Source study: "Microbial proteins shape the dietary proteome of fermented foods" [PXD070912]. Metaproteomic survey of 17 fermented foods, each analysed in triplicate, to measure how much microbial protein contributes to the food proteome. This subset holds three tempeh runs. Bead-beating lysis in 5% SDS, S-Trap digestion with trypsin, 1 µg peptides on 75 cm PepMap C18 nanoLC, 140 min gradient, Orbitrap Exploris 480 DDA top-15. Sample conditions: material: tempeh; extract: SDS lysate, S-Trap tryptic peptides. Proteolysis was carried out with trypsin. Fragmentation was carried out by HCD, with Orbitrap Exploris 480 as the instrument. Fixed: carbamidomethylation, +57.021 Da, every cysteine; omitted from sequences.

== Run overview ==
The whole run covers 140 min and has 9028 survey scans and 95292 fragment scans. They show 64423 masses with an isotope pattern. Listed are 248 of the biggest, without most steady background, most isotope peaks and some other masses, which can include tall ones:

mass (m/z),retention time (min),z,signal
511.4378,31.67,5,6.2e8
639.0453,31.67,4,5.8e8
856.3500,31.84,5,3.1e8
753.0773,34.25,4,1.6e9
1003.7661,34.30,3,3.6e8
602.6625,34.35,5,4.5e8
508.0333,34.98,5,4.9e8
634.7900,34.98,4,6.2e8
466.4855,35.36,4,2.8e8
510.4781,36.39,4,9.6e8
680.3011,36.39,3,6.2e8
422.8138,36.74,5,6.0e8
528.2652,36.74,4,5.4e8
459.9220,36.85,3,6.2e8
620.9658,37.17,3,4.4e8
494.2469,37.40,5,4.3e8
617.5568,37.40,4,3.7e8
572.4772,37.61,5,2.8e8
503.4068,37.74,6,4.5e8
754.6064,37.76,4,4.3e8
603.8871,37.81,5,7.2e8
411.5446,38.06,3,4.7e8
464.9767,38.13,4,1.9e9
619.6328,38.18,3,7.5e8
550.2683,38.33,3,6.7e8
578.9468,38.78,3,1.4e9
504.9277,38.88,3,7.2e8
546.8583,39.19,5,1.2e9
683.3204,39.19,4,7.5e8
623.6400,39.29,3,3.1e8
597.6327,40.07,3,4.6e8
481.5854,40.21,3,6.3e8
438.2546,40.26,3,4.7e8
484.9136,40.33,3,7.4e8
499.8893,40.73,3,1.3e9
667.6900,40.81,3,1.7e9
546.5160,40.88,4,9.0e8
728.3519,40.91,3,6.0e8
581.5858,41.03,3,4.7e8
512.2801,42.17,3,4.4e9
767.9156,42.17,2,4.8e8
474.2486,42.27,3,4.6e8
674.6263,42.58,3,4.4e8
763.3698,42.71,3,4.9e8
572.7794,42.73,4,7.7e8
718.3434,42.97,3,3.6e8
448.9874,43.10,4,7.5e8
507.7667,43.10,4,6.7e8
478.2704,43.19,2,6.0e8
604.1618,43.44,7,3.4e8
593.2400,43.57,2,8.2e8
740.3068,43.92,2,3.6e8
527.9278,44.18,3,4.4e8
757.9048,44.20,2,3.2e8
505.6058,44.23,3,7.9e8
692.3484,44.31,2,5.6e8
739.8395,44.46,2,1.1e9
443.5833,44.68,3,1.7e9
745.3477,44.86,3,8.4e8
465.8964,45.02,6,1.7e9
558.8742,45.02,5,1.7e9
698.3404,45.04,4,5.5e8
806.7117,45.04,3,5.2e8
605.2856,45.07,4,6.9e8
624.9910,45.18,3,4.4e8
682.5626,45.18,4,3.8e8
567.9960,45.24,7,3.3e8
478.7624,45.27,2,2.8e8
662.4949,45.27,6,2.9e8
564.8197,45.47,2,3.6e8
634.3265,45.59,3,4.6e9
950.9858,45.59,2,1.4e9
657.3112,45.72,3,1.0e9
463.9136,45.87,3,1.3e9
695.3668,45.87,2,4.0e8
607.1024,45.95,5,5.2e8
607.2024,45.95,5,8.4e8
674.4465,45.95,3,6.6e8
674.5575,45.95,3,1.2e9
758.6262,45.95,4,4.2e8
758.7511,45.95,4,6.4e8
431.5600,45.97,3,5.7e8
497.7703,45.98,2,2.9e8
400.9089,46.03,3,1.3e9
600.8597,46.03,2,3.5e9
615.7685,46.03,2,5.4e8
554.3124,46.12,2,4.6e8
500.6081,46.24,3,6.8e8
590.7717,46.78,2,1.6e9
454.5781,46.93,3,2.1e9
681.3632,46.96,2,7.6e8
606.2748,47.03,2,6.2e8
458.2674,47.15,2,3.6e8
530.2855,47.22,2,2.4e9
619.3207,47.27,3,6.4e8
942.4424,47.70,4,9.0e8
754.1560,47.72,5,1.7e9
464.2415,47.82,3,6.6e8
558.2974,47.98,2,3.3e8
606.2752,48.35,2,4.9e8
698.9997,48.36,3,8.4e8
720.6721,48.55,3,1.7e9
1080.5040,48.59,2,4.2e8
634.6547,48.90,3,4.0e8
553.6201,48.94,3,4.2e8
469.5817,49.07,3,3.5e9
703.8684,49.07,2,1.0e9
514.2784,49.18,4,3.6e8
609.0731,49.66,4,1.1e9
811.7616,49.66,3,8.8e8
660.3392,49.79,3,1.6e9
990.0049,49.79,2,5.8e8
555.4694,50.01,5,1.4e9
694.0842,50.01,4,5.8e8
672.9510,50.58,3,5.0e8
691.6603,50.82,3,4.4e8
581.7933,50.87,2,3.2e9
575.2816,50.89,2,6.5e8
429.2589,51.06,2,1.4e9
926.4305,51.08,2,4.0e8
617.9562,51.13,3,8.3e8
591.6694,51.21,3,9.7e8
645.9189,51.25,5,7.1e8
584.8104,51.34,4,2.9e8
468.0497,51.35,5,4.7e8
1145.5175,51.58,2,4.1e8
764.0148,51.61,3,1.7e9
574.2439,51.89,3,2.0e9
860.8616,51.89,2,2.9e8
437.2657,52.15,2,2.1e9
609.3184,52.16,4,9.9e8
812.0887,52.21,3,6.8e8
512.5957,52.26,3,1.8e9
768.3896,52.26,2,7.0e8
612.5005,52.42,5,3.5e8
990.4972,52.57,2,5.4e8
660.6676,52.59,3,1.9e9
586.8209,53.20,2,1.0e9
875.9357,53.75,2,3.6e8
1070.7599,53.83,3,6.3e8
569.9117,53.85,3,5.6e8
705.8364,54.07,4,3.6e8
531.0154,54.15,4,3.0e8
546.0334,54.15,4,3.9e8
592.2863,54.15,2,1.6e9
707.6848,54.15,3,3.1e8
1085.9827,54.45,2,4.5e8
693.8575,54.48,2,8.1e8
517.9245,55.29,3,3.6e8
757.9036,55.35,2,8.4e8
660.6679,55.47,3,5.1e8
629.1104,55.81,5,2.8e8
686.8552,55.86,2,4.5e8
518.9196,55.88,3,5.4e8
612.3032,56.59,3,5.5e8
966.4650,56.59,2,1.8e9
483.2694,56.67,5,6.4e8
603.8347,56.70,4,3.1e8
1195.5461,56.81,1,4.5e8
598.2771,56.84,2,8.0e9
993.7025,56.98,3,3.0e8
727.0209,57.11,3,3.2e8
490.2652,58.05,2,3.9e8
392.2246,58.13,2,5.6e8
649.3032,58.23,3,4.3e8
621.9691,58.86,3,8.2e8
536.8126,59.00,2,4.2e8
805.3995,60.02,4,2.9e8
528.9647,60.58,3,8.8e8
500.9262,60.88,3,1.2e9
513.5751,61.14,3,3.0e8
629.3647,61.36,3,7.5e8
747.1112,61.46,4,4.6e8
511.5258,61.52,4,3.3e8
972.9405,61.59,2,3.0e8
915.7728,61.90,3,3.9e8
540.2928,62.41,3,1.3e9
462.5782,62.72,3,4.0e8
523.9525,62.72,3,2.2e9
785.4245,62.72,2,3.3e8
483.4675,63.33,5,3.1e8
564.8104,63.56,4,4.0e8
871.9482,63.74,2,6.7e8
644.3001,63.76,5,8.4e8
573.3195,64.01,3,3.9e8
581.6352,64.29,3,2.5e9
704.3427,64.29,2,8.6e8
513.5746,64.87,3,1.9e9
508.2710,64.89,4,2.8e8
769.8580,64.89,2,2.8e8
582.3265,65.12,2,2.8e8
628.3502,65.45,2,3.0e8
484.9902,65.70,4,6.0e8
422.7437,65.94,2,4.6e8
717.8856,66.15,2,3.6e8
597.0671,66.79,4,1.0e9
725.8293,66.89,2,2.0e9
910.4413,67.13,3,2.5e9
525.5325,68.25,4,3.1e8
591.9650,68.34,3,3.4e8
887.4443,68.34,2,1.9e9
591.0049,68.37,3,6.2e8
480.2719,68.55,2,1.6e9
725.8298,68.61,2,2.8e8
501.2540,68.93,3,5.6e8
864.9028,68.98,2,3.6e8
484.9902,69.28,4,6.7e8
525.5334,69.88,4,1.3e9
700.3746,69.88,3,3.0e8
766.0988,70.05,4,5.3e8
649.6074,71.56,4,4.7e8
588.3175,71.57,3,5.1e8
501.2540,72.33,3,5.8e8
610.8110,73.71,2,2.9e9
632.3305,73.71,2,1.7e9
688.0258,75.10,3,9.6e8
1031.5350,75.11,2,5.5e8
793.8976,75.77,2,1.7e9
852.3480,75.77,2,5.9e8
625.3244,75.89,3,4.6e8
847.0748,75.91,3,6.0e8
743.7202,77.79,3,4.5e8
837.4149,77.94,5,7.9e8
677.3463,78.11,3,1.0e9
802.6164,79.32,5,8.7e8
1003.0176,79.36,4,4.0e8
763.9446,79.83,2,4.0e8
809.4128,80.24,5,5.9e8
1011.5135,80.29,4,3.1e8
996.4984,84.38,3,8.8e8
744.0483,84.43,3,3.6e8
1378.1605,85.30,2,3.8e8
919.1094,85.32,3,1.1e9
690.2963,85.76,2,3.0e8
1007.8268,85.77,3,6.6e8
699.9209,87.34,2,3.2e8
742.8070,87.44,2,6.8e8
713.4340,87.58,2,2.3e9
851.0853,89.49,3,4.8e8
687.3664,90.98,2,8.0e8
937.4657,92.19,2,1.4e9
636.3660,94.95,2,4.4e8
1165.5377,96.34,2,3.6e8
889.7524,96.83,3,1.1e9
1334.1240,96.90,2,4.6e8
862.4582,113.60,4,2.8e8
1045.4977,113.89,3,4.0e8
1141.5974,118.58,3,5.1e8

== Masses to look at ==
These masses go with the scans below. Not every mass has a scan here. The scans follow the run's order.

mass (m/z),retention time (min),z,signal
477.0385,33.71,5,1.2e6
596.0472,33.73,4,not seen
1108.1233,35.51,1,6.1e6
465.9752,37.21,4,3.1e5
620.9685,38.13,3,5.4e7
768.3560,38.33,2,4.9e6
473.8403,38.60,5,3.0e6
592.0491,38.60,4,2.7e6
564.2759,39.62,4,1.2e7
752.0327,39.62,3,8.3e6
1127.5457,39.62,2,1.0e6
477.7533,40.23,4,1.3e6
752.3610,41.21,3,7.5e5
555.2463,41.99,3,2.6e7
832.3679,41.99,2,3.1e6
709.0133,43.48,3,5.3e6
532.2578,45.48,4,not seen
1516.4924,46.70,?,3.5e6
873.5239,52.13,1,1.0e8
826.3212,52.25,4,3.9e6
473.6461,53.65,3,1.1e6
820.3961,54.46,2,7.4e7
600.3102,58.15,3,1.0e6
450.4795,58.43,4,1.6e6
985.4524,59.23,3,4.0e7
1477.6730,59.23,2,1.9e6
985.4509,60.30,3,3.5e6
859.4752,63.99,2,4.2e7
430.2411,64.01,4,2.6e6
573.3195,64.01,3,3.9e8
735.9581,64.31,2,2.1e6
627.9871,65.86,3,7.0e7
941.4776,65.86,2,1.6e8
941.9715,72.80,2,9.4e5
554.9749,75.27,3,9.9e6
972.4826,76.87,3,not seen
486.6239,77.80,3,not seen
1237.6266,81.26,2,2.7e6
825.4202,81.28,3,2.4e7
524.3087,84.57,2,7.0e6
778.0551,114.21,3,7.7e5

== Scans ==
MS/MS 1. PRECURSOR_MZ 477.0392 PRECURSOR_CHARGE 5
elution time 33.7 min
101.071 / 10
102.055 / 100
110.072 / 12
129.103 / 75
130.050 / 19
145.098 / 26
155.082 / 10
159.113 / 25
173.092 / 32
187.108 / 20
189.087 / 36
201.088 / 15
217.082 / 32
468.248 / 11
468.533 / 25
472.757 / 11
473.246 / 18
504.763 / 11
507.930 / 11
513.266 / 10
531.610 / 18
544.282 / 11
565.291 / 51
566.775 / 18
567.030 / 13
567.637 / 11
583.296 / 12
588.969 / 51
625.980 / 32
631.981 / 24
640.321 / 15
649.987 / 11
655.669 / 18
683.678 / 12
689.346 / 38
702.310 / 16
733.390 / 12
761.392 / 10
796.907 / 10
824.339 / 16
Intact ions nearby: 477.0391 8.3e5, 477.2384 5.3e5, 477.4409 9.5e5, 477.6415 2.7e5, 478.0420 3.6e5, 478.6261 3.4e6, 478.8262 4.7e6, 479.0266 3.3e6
Ranked matches: {"VSETAEATANKAAEM[+15.9949]KEATREK": "99%"}
Peaks accounted for: 102.055: imm E; 129.103: y1-H2O; 588.969: y16^3+; 565.291: y15^3+; 689.346: y19^3+; 159.113: a2; 631.981: y17^3+; 187.108: b2; 531.610: y14^3+; 655.669: y18^3+; 640.321: y11^2+; 733.390: y6; 507.930: y13^3+; 504.763: y8^2+; 761.392: y13^2+; 796.907: y14^2+

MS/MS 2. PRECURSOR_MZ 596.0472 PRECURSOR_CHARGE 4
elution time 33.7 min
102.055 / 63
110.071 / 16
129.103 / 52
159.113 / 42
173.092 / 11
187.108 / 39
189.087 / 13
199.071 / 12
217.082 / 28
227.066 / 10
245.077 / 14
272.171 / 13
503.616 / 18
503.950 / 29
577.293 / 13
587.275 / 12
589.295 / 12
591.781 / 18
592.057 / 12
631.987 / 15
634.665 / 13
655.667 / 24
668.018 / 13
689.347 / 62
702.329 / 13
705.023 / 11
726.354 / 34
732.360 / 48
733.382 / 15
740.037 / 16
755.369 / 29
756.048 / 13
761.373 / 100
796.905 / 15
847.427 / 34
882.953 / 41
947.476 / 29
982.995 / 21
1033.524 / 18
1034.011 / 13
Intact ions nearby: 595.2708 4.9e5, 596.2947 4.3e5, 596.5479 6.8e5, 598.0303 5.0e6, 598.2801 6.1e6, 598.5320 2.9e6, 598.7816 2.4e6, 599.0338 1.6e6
The same neutral mass as scan 1, at another charge and at about the same time. Recurring here: that scan's b2, y6, y14^2+, y17^3+, y18^3+ and y19^3+.
Ranked matches: {"VSETAEATANKAAEM[+15.9949]KEATREK": "90%"}
Peaks accounted for: 761.373: y13^2+; 102.055: imm E; 689.347: y19^3+; 129.103: y1-H2O; 732.360: y20^3+; 159.113: a2; 882.953: y16^2+; 187.108: b2; 847.427: y15^2+; 947.476: y17^2+; 217.082: int SE; 655.667: y18^3+; 982.995: y18^2+; 591.781: parent-NH3^4+; 1033.524: y19^2+; 796.905: y14^2+; 631.987: y17^3+; 733.382: y6; 189.087: int SE-CO; 199.071: int SE-H2O; 173.092: int TA

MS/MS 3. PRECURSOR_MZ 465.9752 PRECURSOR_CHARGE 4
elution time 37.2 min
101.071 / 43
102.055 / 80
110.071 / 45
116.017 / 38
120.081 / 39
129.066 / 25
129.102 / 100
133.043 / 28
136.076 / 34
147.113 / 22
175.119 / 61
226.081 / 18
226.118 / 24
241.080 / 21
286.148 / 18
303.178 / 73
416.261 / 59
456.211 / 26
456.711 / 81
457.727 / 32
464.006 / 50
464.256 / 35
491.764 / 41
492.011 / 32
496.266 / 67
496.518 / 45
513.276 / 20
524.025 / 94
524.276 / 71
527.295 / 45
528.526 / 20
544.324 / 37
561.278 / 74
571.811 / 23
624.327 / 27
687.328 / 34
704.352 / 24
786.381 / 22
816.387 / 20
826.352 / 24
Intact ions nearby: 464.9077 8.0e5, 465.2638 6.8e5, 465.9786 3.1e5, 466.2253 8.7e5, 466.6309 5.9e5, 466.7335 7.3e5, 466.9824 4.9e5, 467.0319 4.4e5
Ranked matches: {"FREQPQQNECQIQR": "99%"}
Peaks accounted for: 102.055: imm E; 561.278: b4; 303.178: y2; 175.119: y1; 416.261: y3; 527.295: y4-NH3; 101.071: imm Q; 120.081: imm F; 544.324: y4; 687.328: y5-NH3; 457.727: b7^2+; 133.043: imm C(cam); 704.352: y5; 786.381: b6; 286.148: y2-NH3

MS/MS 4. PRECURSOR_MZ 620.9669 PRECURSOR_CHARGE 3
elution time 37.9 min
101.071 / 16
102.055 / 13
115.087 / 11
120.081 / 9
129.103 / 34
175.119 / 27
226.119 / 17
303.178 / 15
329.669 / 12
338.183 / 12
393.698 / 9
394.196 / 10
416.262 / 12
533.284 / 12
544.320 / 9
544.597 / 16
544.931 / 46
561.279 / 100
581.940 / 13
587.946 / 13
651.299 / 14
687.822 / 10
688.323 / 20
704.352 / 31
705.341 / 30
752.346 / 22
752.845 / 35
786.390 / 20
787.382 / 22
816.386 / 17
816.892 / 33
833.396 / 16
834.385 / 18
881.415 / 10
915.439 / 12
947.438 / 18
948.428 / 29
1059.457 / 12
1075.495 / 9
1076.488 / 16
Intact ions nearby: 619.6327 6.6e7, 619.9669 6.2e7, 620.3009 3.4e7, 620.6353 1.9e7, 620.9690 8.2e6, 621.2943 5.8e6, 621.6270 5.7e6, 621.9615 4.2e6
Same neutral mass as scan 3, at another charge. Recurring here: scan 3's b4, b6, y1, y2, y3, y4 and y5.
Ranked matches: {"FREQPQQNECQIQR": "99%"}
Peaks accounted for: 561.279: b4; 704.352: y5; 175.119: y1; 786.390: b6; 947.438: y7; 833.396: y6; 101.071: imm Q; 303.178: y2; 102.055: imm E; 416.262: y3; 329.669: b5^2+; 533.284: a4; 393.698: b6^2+; 1075.495: y8; 120.081: imm F; 544.320: y4

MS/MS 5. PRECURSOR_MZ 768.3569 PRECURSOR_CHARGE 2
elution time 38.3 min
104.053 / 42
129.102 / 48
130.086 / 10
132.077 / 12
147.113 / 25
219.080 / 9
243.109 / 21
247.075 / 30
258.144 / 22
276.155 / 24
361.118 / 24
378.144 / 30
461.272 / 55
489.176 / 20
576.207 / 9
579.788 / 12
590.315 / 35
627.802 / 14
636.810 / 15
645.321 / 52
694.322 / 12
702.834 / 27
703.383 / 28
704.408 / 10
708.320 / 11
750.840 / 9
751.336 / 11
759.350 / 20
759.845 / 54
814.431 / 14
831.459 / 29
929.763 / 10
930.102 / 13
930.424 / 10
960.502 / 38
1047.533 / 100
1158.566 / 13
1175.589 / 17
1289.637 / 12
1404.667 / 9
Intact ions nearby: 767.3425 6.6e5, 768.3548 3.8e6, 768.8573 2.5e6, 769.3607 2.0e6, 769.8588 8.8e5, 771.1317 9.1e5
Ranked matches: {"MDNQSEQLEGKEK": "99%"}
Peaks accounted for: 1047.533: y9; 461.272: y4; 759.845: parent-NH3^2+; 645.321: y11^2+; 129.102: y1-H2O; 104.053: imm M; 960.502: y8; 590.315: y5; 247.075: b2; 831.459: y7; 702.834: y12^2+; 147.113: y1; 361.118: b3; 276.155: y2; 258.144: y2-H2O; 243.109: int NQ; 489.176: b4; 759.350: parent-H2O^2+; 1175.589: y10; 636.810: y11-NH3^2+; 814.431: y7-NH3; 1158.566: y10-NH3; 579.788: y10-NH3^2+; 694.322: y12-NH3^2+; 1289.637: y11; 130.086: y1-NH3; 576.207: b5; 219.080: a2; 1404.667: y12

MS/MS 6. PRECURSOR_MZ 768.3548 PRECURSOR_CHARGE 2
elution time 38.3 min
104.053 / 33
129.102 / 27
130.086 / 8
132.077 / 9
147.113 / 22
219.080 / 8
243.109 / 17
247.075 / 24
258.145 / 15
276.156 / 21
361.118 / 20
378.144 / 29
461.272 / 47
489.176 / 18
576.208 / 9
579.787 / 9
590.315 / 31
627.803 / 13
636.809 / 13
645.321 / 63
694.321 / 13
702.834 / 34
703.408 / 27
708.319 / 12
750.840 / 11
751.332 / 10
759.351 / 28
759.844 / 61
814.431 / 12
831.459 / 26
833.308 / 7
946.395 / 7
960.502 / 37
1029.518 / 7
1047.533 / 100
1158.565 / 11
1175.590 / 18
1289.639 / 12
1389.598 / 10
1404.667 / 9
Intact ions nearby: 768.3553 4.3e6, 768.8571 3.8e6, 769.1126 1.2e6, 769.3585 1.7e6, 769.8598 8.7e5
Same precursor as scan 5 and at about the same time. The peaks in common include scan 5's y7, y8, y9, y10, y11, y11^2+, y12 and y12^2+.
Ranked matches: {"MDNQSEQLEGKEK": "99%"}
Peaks accounted for: 1047.533: y9; 645.321: y11^2+; 759.844: parent-NH3^2+; 461.272: y4; 960.502: y8; 702.834: y12^2+; 104.053: imm M; 590.315: y5; 759.351: parent-H2O^2+; 129.102: y1-H2O; 831.459: y7; 247.075: b2; 147.113: y1; 276.156: y2; 361.118: b3; 1175.590: y10; 489.176: b4; 243.109: int NQ; 258.145: y2-H2O; 636.809: y11-NH3^2+; 694.321: y12-NH3^2+; 1289.639: y11; 814.431: y7-NH3; 1158.565: y10-NH3; 1389.598: b12; 579.787: y10-NH3^2+; 1404.667: y12; 576.208: b5; 219.080: a2; 130.086: y1-NH3; 1029.518: y9-H2O; 946.395: b8; 833.308: b7

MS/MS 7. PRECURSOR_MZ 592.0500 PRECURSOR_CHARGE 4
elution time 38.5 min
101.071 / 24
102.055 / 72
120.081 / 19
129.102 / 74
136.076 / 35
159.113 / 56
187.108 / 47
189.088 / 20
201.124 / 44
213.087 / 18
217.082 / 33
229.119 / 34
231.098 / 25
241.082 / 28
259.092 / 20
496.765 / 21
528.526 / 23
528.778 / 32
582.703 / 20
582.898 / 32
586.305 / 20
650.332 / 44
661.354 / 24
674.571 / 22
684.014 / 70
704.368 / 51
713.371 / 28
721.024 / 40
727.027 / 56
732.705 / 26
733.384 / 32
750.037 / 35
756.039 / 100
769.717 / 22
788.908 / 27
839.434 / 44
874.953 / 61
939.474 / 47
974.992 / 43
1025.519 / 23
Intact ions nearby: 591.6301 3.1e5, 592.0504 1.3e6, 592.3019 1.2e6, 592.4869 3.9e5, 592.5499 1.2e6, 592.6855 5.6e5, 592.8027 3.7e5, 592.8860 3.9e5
Relative to scan 1, the neutral mass is about 15.99 Da lighter. The peaks in common include scan 1's b2 and y6. Shifted by that mass, divided by the ion's charge: that scan's y8^2+ to 496.765, y14^2+ to 788.908, y18^3+ to 650.332, y19^3+ to 684.014.
Ranked matches: {"VSETAEATANKAAEMKEATREK": "90%"}
Peaks accounted for: 756.039: y21^3+; 129.102: y1-H2O; 102.055: imm E; 684.014: y19^3+; 874.953: y16^2+; 159.113: a2; 727.027: y20^3+; 187.108: b2; 939.474: y17^2+; 839.434: y15^2+; 650.332: y18^3+; 974.992: y18^2+; 217.082: int SE; 733.384: y6; 788.908: y14^2+; 231.098: int ET; 1025.519: y19^2+; 496.765: y8^2+; 189.088: int SE-CO; 213.087: int ET-H2O

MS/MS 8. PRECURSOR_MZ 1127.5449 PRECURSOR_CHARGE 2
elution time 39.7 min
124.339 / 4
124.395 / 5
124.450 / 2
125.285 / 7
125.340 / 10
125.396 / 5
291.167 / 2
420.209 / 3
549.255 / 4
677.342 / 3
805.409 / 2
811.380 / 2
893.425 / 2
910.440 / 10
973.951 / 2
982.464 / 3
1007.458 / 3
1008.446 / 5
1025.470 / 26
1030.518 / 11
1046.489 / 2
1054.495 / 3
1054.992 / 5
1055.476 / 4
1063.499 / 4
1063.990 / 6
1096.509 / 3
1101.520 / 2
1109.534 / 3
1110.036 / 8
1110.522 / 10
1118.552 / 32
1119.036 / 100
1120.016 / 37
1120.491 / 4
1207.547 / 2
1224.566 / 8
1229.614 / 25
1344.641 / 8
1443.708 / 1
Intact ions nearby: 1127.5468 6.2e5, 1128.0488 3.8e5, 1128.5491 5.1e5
Ranked matches: {"QRESYFVDAQPQQKEEGSK": "99%"}
Peaks accounted for: 1119.036: parent-NH3^2+; 1025.470: b8; 1229.614: y11; 1030.518: y9; 910.440: b7; 1224.566: b10; 1344.641: y12; 1008.446: b8-NH3; 1054.992: y18-NH3^2+; 549.255: y5; 982.464: b16^2+; 1007.458: b8-H2O; 1096.509: b9; 420.209: y4; 677.342: y6; 1054.495: b18^2+; 811.380: b6; 1207.547: b10-NH3; 291.167: y3; 973.951: b16-NH3^2+; 893.425: b7-NH3; 805.409: y7; 1443.708: y13

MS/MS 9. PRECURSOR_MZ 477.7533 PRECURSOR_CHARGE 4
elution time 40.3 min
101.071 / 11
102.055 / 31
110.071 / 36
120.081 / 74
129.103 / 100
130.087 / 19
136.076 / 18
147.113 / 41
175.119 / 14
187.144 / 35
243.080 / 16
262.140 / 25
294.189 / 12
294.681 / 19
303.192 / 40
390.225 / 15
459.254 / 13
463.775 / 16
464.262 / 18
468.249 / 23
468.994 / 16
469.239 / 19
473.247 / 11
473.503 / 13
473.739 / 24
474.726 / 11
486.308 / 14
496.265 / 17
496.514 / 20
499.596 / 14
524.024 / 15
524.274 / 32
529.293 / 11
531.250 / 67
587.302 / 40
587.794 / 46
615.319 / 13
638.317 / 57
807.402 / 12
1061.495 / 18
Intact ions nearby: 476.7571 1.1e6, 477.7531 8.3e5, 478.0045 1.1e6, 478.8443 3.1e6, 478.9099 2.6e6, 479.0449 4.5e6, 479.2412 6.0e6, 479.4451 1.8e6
Ranked matches: {"KKGATFTIDCAKPVEDK": "99%"}
Peaks accounted for: 129.103: b2^2+; 120.081: imm F; 531.250: y9^2+; 638.317: y11^2+; 587.794: y10^2+; 147.113: y1; 587.302: y5; 102.055: imm E; 262.140: y2; 473.739: y8^2+; 130.087: y1-NH3; 1061.495: y9; 486.308: b5; 473.503: parent-H2O^4+ M+1; 473.247: parent-H2O^4+

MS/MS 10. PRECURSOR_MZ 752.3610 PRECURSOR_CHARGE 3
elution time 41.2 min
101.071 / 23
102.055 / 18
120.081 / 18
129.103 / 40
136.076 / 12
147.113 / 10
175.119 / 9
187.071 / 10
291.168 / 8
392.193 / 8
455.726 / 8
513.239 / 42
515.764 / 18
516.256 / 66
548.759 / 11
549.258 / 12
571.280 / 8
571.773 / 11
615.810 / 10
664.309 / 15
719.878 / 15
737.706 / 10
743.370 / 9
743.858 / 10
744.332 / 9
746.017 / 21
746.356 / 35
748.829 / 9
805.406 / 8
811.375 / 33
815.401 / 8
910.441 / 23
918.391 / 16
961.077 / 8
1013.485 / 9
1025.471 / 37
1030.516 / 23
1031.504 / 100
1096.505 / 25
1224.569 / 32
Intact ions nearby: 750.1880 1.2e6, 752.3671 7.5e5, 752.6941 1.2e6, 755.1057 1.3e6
Compared with scan 8, the neutral mass is about 0.99 Da heavier. The peaks in common include that scan's b6, b7, b8, b9, b10, y3, y5 and y7. Shifted by that mass: scan 8's y9 to 1031.504.
Ranked matches: {"QRESYFVDAQPQ[+0.9840]QKEEGSK": "80%", "QRESYFVDAQPQQKEEGSK at M+1": "10%", "QRESYFVDAQPQQ[+0.9840]KEEGSK": "5%"}
Peaks accounted for under the best match: 1031.504: y9; 516.256: y9^2+; 513.239: b8^2+; 129.103: y1-H2O; 1025.471: b8; 746.356: parent-H2O^3+; 811.375: b6; 1224.569: b10; 1096.505: b9; 101.071: a1; 910.441: b7; 102.055: imm E; 120.081: imm F; 664.309: b5; 136.076: imm Y; 549.258: y5; 571.773: y10-NH3^2+; 548.759: b9^2+; 187.071: int DA; 615.810: y11^2+; 147.113: y1; 1013.485: y9-H2O; 291.168: y3; 805.406: y7; 455.726: b7^2+; 571.280: y10-H2O^2+

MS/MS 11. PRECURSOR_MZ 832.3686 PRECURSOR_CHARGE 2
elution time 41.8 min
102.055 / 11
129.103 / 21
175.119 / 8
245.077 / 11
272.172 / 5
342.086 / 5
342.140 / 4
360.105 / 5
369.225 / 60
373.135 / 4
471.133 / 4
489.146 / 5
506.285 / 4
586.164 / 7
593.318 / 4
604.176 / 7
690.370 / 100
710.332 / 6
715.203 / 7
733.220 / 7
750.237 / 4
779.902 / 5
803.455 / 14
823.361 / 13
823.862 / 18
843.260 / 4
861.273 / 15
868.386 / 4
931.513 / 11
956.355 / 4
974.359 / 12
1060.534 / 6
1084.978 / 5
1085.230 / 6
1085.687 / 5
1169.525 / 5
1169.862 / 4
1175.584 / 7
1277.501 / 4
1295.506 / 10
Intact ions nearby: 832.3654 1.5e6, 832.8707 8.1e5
Ranked matches: {"EDDEDEQIPSHPPR": "99%"}
Peaks accounted for: 690.370: y6; 369.225: y3; 823.862: parent-H2O^2+ M+1; 861.273: b7; 803.455: y7; 823.361: parent-H2O^2+; 974.359: b8; 102.055: a1; 245.077: b2; 931.513: y8; 1295.506: b11; 175.119: y1; 715.203: b6-H2O; 733.220: b6; 604.176: b5; 586.164: b5-H2O; 1175.584: y10; 710.332: y12^2+; 272.172: y2; 360.105: b3; 489.146: b4; 1277.501: b11-H2O; 843.260: b7-H2O; 471.133: b4-H2O; 956.355: b8-H2O; 373.135: int DEQ; 506.285: y4; 593.318: y5

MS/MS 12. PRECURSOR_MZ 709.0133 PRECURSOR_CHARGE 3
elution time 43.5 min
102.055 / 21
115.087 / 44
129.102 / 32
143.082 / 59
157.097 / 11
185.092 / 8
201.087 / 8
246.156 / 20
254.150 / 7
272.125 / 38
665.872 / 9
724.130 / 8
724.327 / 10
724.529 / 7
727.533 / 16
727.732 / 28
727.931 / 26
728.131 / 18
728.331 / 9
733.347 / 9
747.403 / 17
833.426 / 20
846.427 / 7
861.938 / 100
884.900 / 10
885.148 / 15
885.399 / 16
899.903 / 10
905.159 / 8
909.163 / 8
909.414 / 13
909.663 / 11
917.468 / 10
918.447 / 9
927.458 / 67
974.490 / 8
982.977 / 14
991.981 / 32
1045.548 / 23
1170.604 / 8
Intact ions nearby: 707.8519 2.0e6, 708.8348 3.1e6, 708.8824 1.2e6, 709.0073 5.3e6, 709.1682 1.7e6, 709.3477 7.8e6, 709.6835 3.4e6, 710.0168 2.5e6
Ranked matches: {"AAEMGGDYATIKEGNNDLKK": "90%"}
Peaks accounted for: 861.938: y16^2+; 927.458: y17^2+; 143.082: b2; 115.087: a2; 272.125: b3; 129.102: y1-H2O; 991.981: y18^2+; 102.055: imm E; 833.426: y15^2+; 747.403: y13^2+; 982.977: y18-H2O^2+; 917.468: y8; 918.447: y17-H2O^2+; 665.872: y12^2+; 201.087: int AE

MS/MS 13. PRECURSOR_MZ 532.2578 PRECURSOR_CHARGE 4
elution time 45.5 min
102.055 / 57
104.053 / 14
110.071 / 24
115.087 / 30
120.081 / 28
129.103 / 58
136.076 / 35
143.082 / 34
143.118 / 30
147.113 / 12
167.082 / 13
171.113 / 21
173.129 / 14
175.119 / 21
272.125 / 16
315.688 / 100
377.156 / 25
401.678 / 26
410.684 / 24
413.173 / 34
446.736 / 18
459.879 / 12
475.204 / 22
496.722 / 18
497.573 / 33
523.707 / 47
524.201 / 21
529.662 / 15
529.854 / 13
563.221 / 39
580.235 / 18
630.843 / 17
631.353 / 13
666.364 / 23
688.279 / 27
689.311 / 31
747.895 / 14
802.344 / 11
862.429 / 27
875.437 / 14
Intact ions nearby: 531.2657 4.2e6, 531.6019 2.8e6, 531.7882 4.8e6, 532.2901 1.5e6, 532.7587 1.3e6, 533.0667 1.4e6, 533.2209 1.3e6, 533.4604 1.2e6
Ranked matches: {"AAEMGGDYATIKEGNN[+0.9840]DLKK": "45%", "AAEMGGDYATIKEGN[+0.9840]NDLKK": "40%", "none of these": "15%"}
Positional isomers that this scan does not fully resolve.
Peaks accounted for under the best match: 129.103: y1-H2O; 102.055: imm E; 136.076: imm Y; 143.082: b2; 689.311: b14-NH3^2+; 115.087: a2; 862.429: y16^2+; 666.364: y12^2+; 630.843: y11^2+; 272.125: b3; 104.053: imm M; 747.895: y13^2+; 147.113: y1

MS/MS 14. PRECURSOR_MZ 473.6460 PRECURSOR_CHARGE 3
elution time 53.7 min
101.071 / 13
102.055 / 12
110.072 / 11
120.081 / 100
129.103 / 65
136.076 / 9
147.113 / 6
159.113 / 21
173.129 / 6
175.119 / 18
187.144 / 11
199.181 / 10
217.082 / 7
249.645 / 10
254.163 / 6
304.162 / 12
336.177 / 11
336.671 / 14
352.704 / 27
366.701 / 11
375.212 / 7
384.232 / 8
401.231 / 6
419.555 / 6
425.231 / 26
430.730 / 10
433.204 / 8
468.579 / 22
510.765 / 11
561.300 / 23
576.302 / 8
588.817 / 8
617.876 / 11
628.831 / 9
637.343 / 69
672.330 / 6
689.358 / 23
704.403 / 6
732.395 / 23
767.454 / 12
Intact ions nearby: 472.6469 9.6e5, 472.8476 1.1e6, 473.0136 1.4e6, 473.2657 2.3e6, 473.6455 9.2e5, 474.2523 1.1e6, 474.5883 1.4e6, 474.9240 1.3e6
Ranked matches: {"IIKLAIPVNKPGR": "60%", "none of these": "40%"}
Peaks accounted for: 175.119: y1; 767.454: y7; 199.181: a2; 384.232: y7^2+

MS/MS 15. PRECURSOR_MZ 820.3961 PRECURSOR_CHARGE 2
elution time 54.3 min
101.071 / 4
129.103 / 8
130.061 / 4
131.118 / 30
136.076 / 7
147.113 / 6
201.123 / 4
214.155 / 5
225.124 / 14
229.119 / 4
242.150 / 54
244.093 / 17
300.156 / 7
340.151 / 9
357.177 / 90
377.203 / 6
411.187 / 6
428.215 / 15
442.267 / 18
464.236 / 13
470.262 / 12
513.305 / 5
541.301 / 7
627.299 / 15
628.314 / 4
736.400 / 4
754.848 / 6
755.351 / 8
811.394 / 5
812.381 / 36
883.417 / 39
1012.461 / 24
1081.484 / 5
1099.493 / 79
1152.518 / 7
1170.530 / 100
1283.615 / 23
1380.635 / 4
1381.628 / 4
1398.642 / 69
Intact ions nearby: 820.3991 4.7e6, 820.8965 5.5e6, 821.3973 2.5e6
Ranked matches: {"LQDIASEAGQYSTEK": "99%"}
Peaks accounted for: 1170.530: y11; 357.177: b3; 1099.493: y10; 1398.642: y13; 242.150: b2; 883.417: y8; 812.381: y7; 1012.461: y9; 1283.615: y12; 442.267: a4; 244.093: int QD; 428.215: int QDIA; 627.299: y5; 225.124: b2-NH3; 464.236: y4; 470.262: b4; 340.151: b3-NH3; 129.103: y1-H2O; 755.351: y14-H2O^2+ M+1; 136.076: imm Y; 1152.518: y11-H2O; 300.156: int DIA; 541.301: b5; 754.848: y14-H2O^2+; 377.203: y3; 147.113: y1; 811.394: parent-H2O^2+; 214.155: a2; 513.305: a5; 1081.484: y10-H2O; 201.123: int DI-CO; 1381.628: y13-H2O M+1; 229.119: int DI; 1380.635: y13-H2O; 101.071: imm Q

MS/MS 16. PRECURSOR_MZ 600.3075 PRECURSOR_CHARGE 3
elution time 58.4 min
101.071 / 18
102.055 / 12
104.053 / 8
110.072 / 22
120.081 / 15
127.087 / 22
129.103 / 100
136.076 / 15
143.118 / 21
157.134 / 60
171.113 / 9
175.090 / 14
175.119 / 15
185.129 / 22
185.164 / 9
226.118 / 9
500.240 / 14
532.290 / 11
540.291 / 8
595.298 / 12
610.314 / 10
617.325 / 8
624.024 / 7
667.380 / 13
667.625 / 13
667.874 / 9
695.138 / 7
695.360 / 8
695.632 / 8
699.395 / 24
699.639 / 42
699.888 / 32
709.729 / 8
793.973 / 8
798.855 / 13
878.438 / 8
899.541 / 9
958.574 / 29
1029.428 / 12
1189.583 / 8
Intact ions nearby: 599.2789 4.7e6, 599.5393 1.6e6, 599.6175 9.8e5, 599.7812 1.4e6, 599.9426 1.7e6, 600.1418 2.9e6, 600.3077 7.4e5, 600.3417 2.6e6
Ranked matches: {"KMNVHPDVNFEELAR": "90%"}
Peaks accounted for: 110.072: imm H; 175.119: y1; 120.081: imm F; 595.298: y10^2+; 102.055: imm E; 610.314: b5; 104.053: imm M; 878.438: y7; 617.325: y5; 1189.583: y10

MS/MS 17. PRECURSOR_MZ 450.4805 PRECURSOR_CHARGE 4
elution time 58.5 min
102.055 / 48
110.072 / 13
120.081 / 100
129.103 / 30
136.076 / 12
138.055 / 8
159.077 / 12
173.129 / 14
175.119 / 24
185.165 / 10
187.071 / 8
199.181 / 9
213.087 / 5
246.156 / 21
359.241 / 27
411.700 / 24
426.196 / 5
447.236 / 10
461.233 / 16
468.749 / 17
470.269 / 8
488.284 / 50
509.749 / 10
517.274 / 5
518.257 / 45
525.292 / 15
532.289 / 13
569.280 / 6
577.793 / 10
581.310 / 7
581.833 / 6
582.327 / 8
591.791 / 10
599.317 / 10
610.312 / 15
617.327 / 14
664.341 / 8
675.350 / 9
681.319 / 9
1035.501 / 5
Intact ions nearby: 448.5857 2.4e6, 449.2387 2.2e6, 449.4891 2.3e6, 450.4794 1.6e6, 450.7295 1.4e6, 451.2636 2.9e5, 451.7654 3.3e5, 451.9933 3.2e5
Same neutral mass as scan 16, in a different charge state and at about the same time. Shared peaks include scan 16's b5, y1 and y5.
Ranked matches: {"KMNVHPDVNFEELAR": "99%"}
Peaks accounted for: 120.081: imm F; 488.284: y4; 102.055: imm E; 518.257: b9^2+; 359.241: y3; 411.700: b7^2+; 175.119: y1; 246.156: y2; 461.233: b8^2+; 610.312: b5; 617.327: y5; 110.072: imm H; 591.791: b10^2+; 509.749: b9-NH3^2+; 599.317: y5-H2O; 470.269: y4-H2O; 1035.501: b9; 426.196: int PDVN; 213.087: int PD

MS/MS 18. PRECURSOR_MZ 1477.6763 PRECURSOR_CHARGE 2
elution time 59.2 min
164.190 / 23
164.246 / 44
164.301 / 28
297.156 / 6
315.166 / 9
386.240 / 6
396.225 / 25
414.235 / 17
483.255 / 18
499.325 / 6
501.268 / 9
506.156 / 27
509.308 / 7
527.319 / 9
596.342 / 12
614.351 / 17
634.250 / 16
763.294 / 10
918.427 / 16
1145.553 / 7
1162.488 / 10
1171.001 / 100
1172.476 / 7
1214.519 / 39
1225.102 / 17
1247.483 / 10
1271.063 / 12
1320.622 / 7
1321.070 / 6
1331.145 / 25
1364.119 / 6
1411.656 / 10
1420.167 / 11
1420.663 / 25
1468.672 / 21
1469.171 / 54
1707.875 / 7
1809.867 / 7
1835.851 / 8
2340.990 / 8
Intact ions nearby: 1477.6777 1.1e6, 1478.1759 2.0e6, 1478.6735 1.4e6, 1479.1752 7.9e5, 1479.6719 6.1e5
Ranked matches: {"GGLSVISPPTEEQQQRPEEEEKPDCD": "90%"}
Peaks accounted for: 1171.001: y19^2+; 1469.171: parent-NH3^2+; 1214.519: y20^2+; 506.156: y4; 1331.145: b24^2+; 1420.663: y24^2+; 396.225: b5-H2O; 1468.672: parent-H2O^2+; 1225.102: b22^2+; 614.351: b7; 414.235: b5; 634.250: y5; 1271.063: y21^2+; 596.342: b7-H2O; 763.294: y6; 1411.656: y24-H2O^2+; 1162.488: y19-NH3^2+; 1247.483: y10; 527.319: b6; 315.166: b4; 2340.990: y19; 1707.875: b16; 509.308: b6-H2O; 297.156: b4-H2O; 1364.119: y23^2+; 499.325: a6; 386.240: a5

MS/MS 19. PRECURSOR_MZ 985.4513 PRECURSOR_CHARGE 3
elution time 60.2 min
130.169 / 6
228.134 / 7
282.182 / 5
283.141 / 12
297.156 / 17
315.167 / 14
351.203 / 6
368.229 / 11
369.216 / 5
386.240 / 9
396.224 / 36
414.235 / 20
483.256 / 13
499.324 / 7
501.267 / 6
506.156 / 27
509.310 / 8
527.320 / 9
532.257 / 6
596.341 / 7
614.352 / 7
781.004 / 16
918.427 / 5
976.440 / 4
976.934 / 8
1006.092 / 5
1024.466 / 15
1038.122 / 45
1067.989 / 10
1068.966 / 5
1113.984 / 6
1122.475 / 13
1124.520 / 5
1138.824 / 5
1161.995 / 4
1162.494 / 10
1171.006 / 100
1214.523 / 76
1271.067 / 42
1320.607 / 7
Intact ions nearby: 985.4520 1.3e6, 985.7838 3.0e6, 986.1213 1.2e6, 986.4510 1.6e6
Same neutral mass as scan 18, in a different charge state. Shared peaks include scan 18's b4, b5, b6, b7, y4, y19^2+, y20^2+ and y21^2+.
Ranked matches: {"GGLSVISPPTEEQQQRPEEEEKPDCD": "90%"}
Peaks accounted for: 1171.006: y19^2+; 1214.523: y20^2+; 1271.067: y21^2+; 396.224: b5-H2O; 506.156: y4; 414.235: b5; 297.156: b4-H2O; 315.167: b4; 1122.475: y18^2+; 1162.494: y19-NH3^2+; 386.240: a5; 527.320: b6; 509.310: b6-H2O; 228.134: b3; 499.324: a6; 1320.607: y22^2+; 596.341: b7-H2O; 614.352: b7; 1161.995: y19-H2O^2+

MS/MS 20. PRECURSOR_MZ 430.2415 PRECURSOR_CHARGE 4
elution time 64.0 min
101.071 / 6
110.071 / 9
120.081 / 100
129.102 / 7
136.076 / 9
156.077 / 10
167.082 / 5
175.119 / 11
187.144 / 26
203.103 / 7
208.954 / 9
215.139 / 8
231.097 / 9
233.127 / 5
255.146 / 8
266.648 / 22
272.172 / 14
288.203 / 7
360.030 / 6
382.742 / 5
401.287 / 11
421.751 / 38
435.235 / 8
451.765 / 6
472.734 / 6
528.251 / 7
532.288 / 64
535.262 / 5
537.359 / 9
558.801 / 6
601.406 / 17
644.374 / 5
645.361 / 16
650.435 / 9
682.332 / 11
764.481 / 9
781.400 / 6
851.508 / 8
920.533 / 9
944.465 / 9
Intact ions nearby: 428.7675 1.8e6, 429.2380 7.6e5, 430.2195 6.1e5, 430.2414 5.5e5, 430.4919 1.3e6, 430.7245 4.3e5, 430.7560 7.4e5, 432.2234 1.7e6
Ranked matches: {"LARPVLGGSSTFPYPR": "99%"}
Peaks accounted for: 120.081: imm F; 532.288: y4; 266.648: y4^2+; 272.172: y2; 175.119: y1; 764.481: b8; 920.533: b10-H2O; 136.076: imm Y; 650.435: b6; 851.508: b9; 435.235: y3; 255.146: y2-NH3; 382.742: b8^2+
Likely also present: LTEYVFHLEH [z=3] - 156.077: y1; 215.139: b2; 535.262: y4; 682.332: y5; 781.400: y6; 944.465: y7

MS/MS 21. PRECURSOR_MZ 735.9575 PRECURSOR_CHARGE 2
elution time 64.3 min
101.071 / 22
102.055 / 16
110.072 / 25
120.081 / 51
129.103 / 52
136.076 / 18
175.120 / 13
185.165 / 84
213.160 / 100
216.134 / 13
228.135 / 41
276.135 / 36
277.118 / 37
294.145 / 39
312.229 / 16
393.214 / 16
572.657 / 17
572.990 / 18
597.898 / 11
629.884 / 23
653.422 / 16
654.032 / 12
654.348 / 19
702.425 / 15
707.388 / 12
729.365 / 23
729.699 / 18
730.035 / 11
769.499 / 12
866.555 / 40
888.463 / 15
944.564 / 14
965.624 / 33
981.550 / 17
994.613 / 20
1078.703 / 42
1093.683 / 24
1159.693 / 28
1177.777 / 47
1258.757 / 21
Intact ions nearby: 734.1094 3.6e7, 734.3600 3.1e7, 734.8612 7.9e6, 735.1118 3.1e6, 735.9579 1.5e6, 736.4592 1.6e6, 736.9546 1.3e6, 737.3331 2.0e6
Ranked matches: {"LVVSKNKPLVVQF": "99%"}
Peaks accounted for: 213.160: b2; 185.165: a2; 120.081: imm F; 1177.777: b11; 1078.703: b10; 228.135: int VQ; 866.555: b8; 294.145: y2; 277.118: y2-NH3; 276.135: y2-H2O; 1159.693: y10; 629.884: y11^2+; 101.071: imm Q; 1258.757: y11; 312.229: b3; 393.214: y3; 653.422: b12^2+; 702.425: y6; 944.564: y8; 216.134: int SK; 769.499: b7

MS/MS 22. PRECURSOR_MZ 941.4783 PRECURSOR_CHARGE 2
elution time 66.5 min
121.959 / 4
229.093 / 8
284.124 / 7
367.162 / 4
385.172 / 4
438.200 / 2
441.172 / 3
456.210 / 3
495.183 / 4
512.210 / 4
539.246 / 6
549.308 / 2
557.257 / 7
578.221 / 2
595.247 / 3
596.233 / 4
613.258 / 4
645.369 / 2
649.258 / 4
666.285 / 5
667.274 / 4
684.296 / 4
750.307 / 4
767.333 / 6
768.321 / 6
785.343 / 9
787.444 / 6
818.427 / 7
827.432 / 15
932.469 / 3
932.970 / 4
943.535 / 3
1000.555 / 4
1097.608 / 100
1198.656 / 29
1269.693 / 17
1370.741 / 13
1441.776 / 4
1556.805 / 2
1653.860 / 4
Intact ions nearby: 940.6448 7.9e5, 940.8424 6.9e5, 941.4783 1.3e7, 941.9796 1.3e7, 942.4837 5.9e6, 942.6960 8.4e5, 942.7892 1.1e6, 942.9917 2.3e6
Ranked matches: {"NNPDATATPGGVAASVAAAAR": "99%"}
Peaks accounted for: 1097.608: y13; 1198.656: y14; 1269.693: y15; 827.432: y19^2+; 1370.741: y16; 785.343: b8; 229.093: b2; 818.427: y19-H2O^2+; 284.124: int PDA; 557.257: int PDATAT; 768.321: b8-NH3; 767.333: b8-H2O; 787.444: y9; 666.285: b7-H2O; 512.210: b5; 495.183: b5-NH3; 613.258: b6; 385.172: int PDAT; 596.233: b6-NH3; 932.970: parent-NH3^2+; 1000.555: y12; 1441.776: y17; 684.296: b7; 1653.860: y19; 667.274: b7-NH3; 932.469: parent-H2O^2+; 456.210: int PDATA; 595.247: b6-H2O; 943.535: y11; 441.172: b4; 1556.805: y18; 549.308: y13^2+; 645.369: y7

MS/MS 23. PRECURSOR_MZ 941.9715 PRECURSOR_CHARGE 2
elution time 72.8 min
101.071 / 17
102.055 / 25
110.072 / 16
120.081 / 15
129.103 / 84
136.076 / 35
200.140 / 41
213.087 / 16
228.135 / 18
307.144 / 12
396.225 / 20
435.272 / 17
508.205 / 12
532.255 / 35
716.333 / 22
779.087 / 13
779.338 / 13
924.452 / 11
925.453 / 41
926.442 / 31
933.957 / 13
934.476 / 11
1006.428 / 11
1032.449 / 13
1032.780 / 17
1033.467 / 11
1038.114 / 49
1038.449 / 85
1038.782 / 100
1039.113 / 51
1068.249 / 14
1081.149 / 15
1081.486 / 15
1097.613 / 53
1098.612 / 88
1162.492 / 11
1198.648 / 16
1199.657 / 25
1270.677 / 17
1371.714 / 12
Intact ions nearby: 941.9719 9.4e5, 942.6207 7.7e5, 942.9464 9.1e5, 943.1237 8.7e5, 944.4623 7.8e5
Ranked matches: not identified

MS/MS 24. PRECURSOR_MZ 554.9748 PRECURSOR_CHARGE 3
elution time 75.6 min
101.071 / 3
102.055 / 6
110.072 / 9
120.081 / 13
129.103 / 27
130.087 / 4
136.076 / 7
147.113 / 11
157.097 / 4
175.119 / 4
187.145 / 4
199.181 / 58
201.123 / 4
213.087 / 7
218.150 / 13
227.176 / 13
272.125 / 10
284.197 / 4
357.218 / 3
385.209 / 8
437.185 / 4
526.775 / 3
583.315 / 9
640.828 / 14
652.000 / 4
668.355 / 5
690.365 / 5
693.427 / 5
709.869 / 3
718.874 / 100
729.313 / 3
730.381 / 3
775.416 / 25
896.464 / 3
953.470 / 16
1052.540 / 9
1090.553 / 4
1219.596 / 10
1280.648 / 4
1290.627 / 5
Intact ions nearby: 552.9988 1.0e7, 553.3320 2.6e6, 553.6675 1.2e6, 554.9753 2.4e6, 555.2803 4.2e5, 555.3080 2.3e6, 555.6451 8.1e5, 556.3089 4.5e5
Ranked matches: {"IIGVDLVSSRFEEAK": "99%"}
Peaks accounted for: 718.874: y13^2+; 199.181: a2; 129.103: y1-H2O; 775.416: y14^2+; 953.470: y8; 640.828: y11^2+; 227.176: b2; 218.150: y2; 120.081: imm F; 147.113: y1; 272.125: int GVD; 583.315: y10^2+; 1052.540: y9; 385.209: int IGVD; 102.055: imm E; 690.365: y12^2+; 157.097: int GV; 1280.648: y11; 284.197: b3; 130.087: y1-NH3; 201.123: y2-NH3; 709.869: y13-H2O^2+; 526.775: y9^2+

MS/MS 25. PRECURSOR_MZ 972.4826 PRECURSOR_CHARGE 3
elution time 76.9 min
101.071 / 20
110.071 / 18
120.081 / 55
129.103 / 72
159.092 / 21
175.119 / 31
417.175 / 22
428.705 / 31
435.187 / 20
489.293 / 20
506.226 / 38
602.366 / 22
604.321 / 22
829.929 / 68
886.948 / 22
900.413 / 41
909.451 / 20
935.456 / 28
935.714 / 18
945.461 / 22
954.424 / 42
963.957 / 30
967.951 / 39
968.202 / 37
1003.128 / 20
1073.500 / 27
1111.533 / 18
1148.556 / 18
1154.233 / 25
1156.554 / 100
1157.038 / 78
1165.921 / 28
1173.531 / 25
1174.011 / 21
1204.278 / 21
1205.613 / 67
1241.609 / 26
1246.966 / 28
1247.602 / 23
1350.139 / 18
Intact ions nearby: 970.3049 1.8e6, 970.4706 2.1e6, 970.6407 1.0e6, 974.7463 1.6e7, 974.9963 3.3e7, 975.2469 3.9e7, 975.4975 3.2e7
Ranked matches: unknown

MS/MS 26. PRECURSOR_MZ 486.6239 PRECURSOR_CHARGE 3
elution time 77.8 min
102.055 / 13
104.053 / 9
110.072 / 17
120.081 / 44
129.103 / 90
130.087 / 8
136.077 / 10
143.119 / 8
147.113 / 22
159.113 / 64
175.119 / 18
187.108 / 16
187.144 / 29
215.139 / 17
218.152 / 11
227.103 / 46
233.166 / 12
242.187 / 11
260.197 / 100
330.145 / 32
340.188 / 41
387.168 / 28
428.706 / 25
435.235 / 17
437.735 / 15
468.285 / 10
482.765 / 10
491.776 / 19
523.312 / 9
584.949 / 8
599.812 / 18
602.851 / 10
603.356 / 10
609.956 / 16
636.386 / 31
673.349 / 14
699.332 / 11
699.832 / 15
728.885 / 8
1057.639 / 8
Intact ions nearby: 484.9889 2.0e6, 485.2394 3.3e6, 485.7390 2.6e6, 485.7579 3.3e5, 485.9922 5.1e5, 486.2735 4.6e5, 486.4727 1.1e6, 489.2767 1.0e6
Ranked matches: {"SVTLEKLEQLVAK": "90%"}
Peaks accounted for: 129.103: y1-H2O; 159.113: y3^2+; 636.386: y11^2+; 147.113: y1; 187.108: b2; 102.055: imm E; 218.152: y2; 130.087: y1-NH3; 1057.639: y9

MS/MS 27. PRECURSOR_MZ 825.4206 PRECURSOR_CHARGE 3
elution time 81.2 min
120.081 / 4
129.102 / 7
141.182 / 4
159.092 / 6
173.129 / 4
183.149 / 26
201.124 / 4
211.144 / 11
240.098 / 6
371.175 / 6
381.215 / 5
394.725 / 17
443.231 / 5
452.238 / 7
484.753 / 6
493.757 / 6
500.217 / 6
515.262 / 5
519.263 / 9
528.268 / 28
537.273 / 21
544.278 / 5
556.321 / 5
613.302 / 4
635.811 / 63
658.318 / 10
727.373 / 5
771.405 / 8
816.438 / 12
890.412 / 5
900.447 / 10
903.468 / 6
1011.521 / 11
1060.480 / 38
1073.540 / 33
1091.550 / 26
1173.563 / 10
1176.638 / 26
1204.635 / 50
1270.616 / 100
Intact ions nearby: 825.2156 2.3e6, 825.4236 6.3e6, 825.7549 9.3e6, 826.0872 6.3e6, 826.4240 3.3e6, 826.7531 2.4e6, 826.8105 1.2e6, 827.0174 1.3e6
Ranked matches: {"VSVRNPYSTSIPICEINYSFK": "99%"}
Peaks accounted for: 1270.616: y10; 635.811: y10^2+; 1204.635: b11; 1060.480: y8; 1073.540: b10-H2O; 183.149: int IP-CO; 1176.638: a11; 1091.550: b10; 537.273: b10-H2O^2+; 816.438: b7; 211.144: int IP; 1173.563: y9; 658.318: y5; 900.447: y7; 771.405: y6; 452.238: b8^2+; 129.102: y1-H2O; 371.175: int PIC; 500.217: int PICE; 903.468: b8; 493.757: b9-H2O^2+; 443.231: b8-H2O^2+; 556.321: b5; 544.278: y4; 381.215: y3; 201.124: int SI; 613.302: int PICEI; 173.129: int SI-CO; 120.081: imm F

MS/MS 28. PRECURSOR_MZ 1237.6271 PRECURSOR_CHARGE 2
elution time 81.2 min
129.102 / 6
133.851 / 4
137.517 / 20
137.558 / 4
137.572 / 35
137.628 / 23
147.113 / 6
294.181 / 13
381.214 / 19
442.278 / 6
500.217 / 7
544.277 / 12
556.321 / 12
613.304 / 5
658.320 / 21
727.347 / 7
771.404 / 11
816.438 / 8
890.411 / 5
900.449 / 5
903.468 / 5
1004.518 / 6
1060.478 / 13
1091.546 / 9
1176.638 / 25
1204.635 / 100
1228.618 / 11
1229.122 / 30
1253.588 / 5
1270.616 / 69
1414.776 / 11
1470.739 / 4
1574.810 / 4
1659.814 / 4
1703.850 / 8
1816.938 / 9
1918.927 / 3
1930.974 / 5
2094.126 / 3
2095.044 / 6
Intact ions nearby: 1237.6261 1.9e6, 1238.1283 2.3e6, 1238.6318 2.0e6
Same neutral mass as scan 27, in a different charge state and at about the same time. Recurring here: scan 27's b11, y3, y4, y5, y6, y7, y8 and y10.
Ranked matches: {"VSVRNPYSTSIPICEINYSFK": "99%"}
Peaks accounted for: 1204.635: b11; 1270.616: y10; 1229.122: parent-NH3^2+; 1176.638: a11; 658.320: y5; 381.214: y3; 294.181: y2; 1060.478: y8; 544.277: y4; 556.321: b5; 1414.776: b13; 1228.618: parent-H2O^2+; 771.404: y6; 1816.938: b16; 1091.546: b10; 1703.850: b15; 816.438: b7; 500.217: int PICE; 727.347: int PICEIN; 442.278: b4; 1004.518: b9; 147.113: y1; 129.102: y1-H2O; 900.449: y7; 903.468: b8; 1253.588: y10-NH3; 613.304: int PICEI; 1930.974: b17; 1470.739: y12; 1574.810: b14; 1918.927: y16

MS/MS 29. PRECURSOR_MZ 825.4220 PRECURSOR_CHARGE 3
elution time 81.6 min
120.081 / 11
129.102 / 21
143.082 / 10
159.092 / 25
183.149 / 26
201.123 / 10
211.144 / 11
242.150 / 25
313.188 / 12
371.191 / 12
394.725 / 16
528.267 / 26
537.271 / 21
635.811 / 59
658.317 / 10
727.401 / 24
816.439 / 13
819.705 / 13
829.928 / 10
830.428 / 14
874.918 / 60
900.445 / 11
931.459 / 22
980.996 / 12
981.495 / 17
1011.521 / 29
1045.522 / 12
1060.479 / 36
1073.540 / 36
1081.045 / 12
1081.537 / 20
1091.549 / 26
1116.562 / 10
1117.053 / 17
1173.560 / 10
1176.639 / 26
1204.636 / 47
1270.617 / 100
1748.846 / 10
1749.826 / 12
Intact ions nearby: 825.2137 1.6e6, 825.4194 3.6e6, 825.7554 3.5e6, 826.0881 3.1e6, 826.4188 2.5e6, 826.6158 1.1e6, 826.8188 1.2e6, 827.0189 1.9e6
Same precursor as scan 27 and at about the same time. Recurring here: scan 27's b10, b11, y5, y7, y8, y9, y10 and y10^2+.
Ranked matches: {"VSVRNPYSTSIPICEINYSFK": "90%"}
Peaks accounted for: 1270.617: y10; 635.811: y10^2+; 1204.636: b11; 1060.479: y8; 1073.540: b10-H2O; 1091.549: b10; 183.149: int IP-CO; 1176.639: a11; 129.102: y1-H2O; 537.271: b10-H2O^2+; 816.439: b7; 120.081: imm F; 211.144: int IP; 900.445: y7; 658.317: y5; 1173.560: y9; 201.123: int SI

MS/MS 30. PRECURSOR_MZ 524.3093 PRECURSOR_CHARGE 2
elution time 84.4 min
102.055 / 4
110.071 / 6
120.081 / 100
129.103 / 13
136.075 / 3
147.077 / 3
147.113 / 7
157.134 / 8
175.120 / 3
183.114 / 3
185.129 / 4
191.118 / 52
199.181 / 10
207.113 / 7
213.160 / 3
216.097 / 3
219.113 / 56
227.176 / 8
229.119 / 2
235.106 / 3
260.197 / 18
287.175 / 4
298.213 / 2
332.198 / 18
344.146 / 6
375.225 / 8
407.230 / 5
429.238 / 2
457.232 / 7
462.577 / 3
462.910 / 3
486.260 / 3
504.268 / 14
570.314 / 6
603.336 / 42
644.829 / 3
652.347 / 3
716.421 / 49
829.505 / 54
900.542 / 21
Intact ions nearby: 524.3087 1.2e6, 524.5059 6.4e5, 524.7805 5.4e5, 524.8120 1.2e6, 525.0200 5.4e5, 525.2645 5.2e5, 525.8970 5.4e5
Ranked matches: {"FALLVEDLK": "99%"}
Peaks accounted for: 120.081: imm F; 219.113: b2; 829.505: y7; 191.118: a2; 716.421: y6; 603.336: y5; 900.542: y8; 260.197: y2; 332.198: b3; 504.268: y4; 129.103: y1-H2O; 199.181: int LL-CO; 227.176: int LL; 375.225: y3; 157.134: int AL-CO; 147.113: y1; 457.232: int LVED; 344.146: int VED; 102.055: imm E; 185.129: int AL; 486.260: y4-H2O; 213.160: int LV; 298.213: int ALL; 229.119: int VE

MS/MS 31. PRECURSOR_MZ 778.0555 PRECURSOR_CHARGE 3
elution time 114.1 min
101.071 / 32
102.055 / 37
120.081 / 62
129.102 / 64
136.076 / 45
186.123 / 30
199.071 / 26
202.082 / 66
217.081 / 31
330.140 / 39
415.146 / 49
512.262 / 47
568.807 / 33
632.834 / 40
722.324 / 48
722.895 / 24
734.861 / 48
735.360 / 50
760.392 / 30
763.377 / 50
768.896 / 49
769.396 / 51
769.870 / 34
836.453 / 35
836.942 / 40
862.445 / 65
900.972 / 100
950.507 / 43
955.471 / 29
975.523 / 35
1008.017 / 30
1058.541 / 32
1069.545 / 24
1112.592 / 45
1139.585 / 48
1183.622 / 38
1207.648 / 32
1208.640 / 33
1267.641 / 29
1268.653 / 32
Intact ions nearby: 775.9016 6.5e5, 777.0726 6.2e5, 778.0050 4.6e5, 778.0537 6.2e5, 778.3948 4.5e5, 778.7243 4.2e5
Ranked matches: {"ESTDVEDLFIAHIVGMDTLAR": "99%"}
Peaks accounted for: 900.972: y16^2+; 862.445: y8; 120.081: imm F; 763.377: y7; 415.146: b4-H2O; 1112.592: y10; 950.507: y17^2+; 1183.622: y11; 102.055: a1; 836.453: y15^2+; 975.523: y9; 1058.541: y19^2+; 217.081: b2; 1008.017: y18^2+; 199.071: b2-H2O

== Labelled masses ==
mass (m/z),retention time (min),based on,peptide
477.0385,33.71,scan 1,VSETAEATANKAAEM[+15.9949]KEATREK
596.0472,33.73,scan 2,VSETAEATANKAAEM[+15.9949]KEATREK
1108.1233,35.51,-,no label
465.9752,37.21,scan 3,FREQPQQNECQIQR
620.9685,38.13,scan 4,FREQPQQNECQIQR
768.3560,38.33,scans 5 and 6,MDNQSEQLEGKEK
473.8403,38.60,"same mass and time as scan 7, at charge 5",VSETAEATANKAAEMKEATREK
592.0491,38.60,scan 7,VSETAEATANKAAEMKEATREK
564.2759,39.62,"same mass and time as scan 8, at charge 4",QRESYFVDAQPQQKEEGSK
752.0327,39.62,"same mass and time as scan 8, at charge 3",QRESYFVDAQPQQKEEGSK
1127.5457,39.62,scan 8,QRESYFVDAQPQQKEEGSK
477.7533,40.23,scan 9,KKGATFTIDCAKPVEDK
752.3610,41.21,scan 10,QRESYFVDAQPQ[+0.9840]QKEEGSK (modification uncertain)
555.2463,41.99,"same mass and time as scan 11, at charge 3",EDDEDEQIPSHPPR
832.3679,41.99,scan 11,EDDEDEQIPSHPPR
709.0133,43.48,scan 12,AAEMGGDYATIKEGNNDLKK
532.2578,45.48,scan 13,AAEMGGDYATIKEGNN[+0.9840]DLKK (only a guess)
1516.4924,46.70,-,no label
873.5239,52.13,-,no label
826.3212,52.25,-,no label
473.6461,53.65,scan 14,IIKLAIPVNKPGR (uncertain)
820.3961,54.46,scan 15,LQDIASEAGQYSTEK
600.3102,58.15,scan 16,KMNVHPDVNFEELAR
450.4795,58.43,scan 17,KMNVHPDVNFEELAR
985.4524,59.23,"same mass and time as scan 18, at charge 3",GGLSVISPPTEEQQQRPEEEEKPDCD
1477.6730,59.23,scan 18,GGLSVISPPTEEQQQRPEEEEKPDCD
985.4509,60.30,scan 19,GGLSVISPPTEEQQQRPEEEEKPDCD
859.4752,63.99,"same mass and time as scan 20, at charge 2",LARPVLGGSSTFPYPR
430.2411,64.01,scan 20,LARPVLGGSSTFPYPR
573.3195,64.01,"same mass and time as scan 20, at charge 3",LARPVLGGSSTFPYPR
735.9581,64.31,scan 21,LVVSKNKPLVVQF
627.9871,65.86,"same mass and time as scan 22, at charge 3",NNPDATATPGGVAASVAAAAR
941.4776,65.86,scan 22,NNPDATATPGGVAASVAAAAR
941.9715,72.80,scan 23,no label
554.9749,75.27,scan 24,IIGVDLVSSRFEEAK
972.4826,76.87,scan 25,no label
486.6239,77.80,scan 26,SVTLEKLEQLVAK
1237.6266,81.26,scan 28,VSVRNPYSTSIPICEINYSFK
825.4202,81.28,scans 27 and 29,VSVRNPYSTSIPICEINYSFK
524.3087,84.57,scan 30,FALLVEDLK
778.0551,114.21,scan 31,ESTDVEDLFIAHIVGMDTLAR